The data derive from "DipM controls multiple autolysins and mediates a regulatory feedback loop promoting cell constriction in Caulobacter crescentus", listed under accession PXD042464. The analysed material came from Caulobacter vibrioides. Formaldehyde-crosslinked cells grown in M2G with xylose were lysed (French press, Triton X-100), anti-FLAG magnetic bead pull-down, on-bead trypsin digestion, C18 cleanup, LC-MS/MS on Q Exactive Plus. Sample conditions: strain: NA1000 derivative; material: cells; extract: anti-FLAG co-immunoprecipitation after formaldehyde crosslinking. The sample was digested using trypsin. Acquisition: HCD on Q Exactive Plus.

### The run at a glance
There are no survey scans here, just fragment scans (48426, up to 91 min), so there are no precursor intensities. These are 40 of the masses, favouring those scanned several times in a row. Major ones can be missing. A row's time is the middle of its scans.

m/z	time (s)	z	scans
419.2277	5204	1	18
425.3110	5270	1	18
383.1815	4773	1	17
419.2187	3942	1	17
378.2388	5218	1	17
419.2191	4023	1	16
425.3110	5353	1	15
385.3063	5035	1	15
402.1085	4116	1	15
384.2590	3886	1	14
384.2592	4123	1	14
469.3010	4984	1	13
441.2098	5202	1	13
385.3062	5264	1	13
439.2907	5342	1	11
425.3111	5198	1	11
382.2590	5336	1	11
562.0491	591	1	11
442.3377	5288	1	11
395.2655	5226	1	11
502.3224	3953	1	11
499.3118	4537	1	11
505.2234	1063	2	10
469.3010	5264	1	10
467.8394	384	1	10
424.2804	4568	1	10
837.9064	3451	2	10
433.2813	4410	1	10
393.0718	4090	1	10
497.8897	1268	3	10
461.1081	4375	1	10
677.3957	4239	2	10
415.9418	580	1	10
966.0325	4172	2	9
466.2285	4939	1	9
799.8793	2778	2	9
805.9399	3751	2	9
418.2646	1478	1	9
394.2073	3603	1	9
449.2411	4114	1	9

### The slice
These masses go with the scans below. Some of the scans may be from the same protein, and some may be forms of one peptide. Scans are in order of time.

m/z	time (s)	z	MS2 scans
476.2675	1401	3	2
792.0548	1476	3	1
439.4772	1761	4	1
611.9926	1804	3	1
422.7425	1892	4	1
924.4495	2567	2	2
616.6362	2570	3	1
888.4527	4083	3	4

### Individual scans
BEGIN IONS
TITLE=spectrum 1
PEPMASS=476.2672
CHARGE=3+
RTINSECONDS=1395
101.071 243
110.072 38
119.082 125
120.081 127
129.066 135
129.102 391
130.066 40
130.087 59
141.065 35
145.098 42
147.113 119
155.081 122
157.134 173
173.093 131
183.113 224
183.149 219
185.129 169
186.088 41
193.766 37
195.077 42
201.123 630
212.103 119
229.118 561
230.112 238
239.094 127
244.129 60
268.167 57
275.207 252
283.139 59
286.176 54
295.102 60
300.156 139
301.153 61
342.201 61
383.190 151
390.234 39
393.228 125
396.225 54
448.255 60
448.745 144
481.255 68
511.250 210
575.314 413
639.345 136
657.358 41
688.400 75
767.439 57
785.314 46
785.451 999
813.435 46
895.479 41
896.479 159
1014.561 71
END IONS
Peak annotations:
y7: 785.451
a2: 201.123
b2: 229.118
y5: 575.314
y1-H2O: 129.102
y2: 275.207
immonium Q: 101.071
int TQ: 230.112
int PIGQD: 511.250
int LA-CO: 157.134
int LA: 185.129
y8-NH3: 896.479
y8-NH3^2: 448.745
int DLA: 300.156
int PIGQDK: 639.345
int AT: 173.093
y7^2: 393.228
int AT-H2O: 155.081
y1: 147.113
int TQ-H2O: 212.103
y6: 688.400
y9: 1014.561
b3: 342.201
y8-H2O^2: 448.255
int DK: 244.129
y1-NH3: 130.087
y7-H2O: 767.439
int PIG: 268.167
int QPIG: 396.225
int LAT: 286.176
int AT-CO: 145.098
int GQ: 186.088
y12^2: 657.358
y3: 390.234
Candidates:
  IDLATQPIGQDKK (near certain, 99%)

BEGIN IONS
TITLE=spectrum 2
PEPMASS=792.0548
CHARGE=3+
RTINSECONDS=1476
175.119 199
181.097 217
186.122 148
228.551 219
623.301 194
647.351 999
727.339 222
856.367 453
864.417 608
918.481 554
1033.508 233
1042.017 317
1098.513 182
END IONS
Peak annotations:
y8: 856.367
y20^2: 1042.017
y20-NH3^2: 1033.508
y7: 727.339
y1: 175.119
y12^2: 623.301
y11: 1098.513
Candidates:
  YQEEGRPAVVFGGKEYGTGSSR (very likely, 90%)

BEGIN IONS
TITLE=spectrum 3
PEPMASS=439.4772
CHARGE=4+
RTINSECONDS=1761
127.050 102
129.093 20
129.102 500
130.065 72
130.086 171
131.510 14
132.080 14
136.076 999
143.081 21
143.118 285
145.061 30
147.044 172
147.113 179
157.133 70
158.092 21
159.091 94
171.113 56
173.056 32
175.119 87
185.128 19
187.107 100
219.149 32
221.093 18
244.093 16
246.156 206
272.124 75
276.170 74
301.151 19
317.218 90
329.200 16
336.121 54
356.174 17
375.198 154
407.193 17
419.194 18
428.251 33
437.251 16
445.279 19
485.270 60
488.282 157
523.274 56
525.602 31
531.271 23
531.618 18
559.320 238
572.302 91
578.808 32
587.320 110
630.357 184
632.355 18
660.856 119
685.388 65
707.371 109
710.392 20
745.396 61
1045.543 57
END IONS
Peak annotations:
immonium Y: 136.076
y1-H2O: 129.102
y1: 147.113
y1-NH3: 130.086
y11^2: 660.856
y10^2: 587.320
immonium W: 159.091
y3: 317.218
int GDV: 272.124
y6: 745.396
y9: 1045.543
y9^2: 523.274
b3: 336.121
y4-NH3: 428.251
y10-NH3^2: 578.808
y14^3: 531.271
y12^2: 710.392
int KGD: 301.151
y4: 445.279
b2: 221.093
int GDVF: 419.194
y7^2: 437.251
Candidates:
  YGDVFKGDKNWQGIK (near certain, 98%)
Likely co-fragmented peptide: VTKGDALAALEAR/3 at m/z 438.92, with y1 175.119, y2 246.156, y3 375.198, y4 488.282, y5 559.320, b6 572.302, y6 630.357, b7 685.388

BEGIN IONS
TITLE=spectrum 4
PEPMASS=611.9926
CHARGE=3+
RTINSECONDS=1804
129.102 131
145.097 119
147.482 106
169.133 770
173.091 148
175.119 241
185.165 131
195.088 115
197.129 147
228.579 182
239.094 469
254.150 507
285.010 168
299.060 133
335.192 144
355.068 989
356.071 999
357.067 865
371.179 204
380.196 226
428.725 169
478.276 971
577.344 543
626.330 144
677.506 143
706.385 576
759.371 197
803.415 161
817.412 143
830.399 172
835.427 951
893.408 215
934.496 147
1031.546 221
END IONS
Peak annotations:
y4: 478.276
y7: 835.427
int PV-CO: 169.133
y6: 706.385
y5: 577.344
b3-H2O: 254.150
y1: 175.119
y9: 1031.546
b8: 803.415
b2: 173.091
int PV: 197.129
y8: 934.496
y11-H2O^2: 626.330
y7-H2O: 817.412
a2: 145.097
int HG: 195.088
Candidates:
  ATVVHGHTPVEEVFVGR (near certain, 99%)

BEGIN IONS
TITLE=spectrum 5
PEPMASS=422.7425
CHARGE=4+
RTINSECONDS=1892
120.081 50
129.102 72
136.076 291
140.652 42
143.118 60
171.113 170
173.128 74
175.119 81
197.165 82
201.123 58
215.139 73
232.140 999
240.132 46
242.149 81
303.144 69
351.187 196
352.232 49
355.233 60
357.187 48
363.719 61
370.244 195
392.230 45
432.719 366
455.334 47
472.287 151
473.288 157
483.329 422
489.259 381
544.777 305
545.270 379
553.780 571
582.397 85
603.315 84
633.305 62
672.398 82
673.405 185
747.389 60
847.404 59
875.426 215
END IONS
Peak annotations:
y2: 232.140
y9^2: 553.780
b4: 483.329
y8^2: 489.259
y5: 545.270
y7^2: 432.719
y9-H2O^2: 544.777
immonium Y: 136.076
y6^2: 351.187
b3: 370.244
b5: 582.397
y10^2: 603.315
int QL: 242.149
y1: 175.119
int QLI: 355.233
y7-NH3: 847.404
b3-H2O: 352.232
a4: 455.334
b2-NH3: 240.132
Candidates:
  KQLIVELYRPTDGR (near certain, 99%)

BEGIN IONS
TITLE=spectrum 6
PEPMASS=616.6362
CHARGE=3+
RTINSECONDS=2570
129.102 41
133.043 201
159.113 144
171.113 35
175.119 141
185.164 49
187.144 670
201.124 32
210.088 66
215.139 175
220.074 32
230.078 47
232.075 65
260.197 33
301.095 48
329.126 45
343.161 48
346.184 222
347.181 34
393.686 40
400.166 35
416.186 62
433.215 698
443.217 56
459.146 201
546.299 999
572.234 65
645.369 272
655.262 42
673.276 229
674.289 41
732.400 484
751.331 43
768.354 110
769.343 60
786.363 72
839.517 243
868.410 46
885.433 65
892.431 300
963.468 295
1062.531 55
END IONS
Peak annotations:
y5: 546.299
y4: 433.215
a2: 187.144
y7: 732.400
y8: 892.431
y9: 963.468
y6: 645.369
b6: 673.276
y3: 346.184
int NDND: 459.146
immonium C(cam): 133.043
b2: 215.139
y1: 175.119
b7-H2O: 768.354
b7: 786.363
int AC(+57.02): 232.075
b8: 885.433
y4-NH3: 416.186
b7-NH3: 769.343
y10: 1062.531
int IND: 343.161
int ND: 230.078
b8-NH3: 868.410
b6-H2O: 655.262
int VA: 171.113
int LS: 201.124
Candidates:
  TINDNDLVAC(+57.02)SVLSGNR (near certain, 99%)

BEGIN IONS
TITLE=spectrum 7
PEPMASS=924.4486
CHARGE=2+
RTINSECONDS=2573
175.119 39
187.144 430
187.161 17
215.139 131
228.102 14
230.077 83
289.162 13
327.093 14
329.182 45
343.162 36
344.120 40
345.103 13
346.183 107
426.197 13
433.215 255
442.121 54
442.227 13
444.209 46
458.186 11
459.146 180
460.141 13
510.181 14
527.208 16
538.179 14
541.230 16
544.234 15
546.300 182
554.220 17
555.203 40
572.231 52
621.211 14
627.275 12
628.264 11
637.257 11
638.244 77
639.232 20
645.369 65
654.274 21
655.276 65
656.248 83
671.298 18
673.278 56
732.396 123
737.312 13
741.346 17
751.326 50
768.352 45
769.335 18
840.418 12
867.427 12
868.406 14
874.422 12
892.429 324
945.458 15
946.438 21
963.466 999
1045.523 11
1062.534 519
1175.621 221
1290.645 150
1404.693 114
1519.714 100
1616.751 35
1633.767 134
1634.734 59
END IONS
The same neutral mass as scan 6, in a different charge state and at about the same time. The peaks in common include scan 6's y3, y4, y5, y6, y7, y8, y9 and y10.
Peak annotations:
y9: 963.466
y10: 1062.534
a2: 187.144
y8: 892.429
y4: 433.215
y11: 1175.621
y5: 546.300
int NDND: 459.146
y12: 1290.645
y15: 1633.767
b2: 215.139
y7: 732.396
y13: 1404.693
y3: 346.183
y14: 1519.714
b6-NH3: 656.248
int ND: 230.077
y6: 645.369
b6: 673.278
b4: 444.209
b3: 329.182
b7-H2O: 768.352
int NDN: 344.120
y1: 175.119
int IND: 343.162
y9-NH3: 946.438
b7-NH3: 769.335
b5-NH3: 541.230
y9-H2O: 945.458
b8-NH3: 868.406
int NDLV: 442.227
int DND: 345.103
y2: 289.162
b4-H2O: 426.197
b8-H2O: 867.427
y8-H2O: 874.422
int DNDL: 458.186
Candidates:
  TINDNDLVAC(+57.02)SVLSGNR (near certain, 99%)

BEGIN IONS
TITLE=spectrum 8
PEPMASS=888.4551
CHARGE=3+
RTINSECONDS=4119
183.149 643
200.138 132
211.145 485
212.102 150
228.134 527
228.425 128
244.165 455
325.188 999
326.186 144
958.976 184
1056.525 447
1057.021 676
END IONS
Peak annotations:
b3: 325.188
y19^2 13C: 1057.021
int PL-CO: 183.149
b2: 228.134
int PL: 211.145
y2: 244.165
y19^2: 1056.525
int NP: 212.102
a2: 200.138
Candidates:
  INPLNPVDLVIDHSVM(+15.99)VDNFGNPK (toss-up, 60%)
  something unlisted (toss-up, 40%)

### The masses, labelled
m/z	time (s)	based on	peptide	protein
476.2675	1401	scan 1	IDLATQPIGQDKK	acnA
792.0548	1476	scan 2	YQEEGRPAVVFGGKEYGTGSSR	acnA
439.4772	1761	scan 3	YGDVFKGDKNWQGIK	acnA
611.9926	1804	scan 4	ATVVHGHTPVEEVFVGR	Metallophosphatase family protein (A0A0H3C3X6)
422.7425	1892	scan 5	KQLIVELYRPTDGR	acnA
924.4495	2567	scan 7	TINDNDLVAC(+57.02)SVLSGNR	acnA
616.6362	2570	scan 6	TINDNDLVAC(+57.02)SVLSGNR	acnA
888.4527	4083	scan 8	INPLNPVDLVIDHSVM(+15.99)VDNFGNPK (uncertain)	acnA, if the peptide is right

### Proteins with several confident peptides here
- Scans 1, 2, 3, 5, 6 and 7: 5 peptides of Aconitate hydratase (acnA, A0A0H3CE29). These scans cover residues 519-535, 567-579, 612-626, 759-780 and 846-859 of its 895 residues. Scan 8 may belong here too.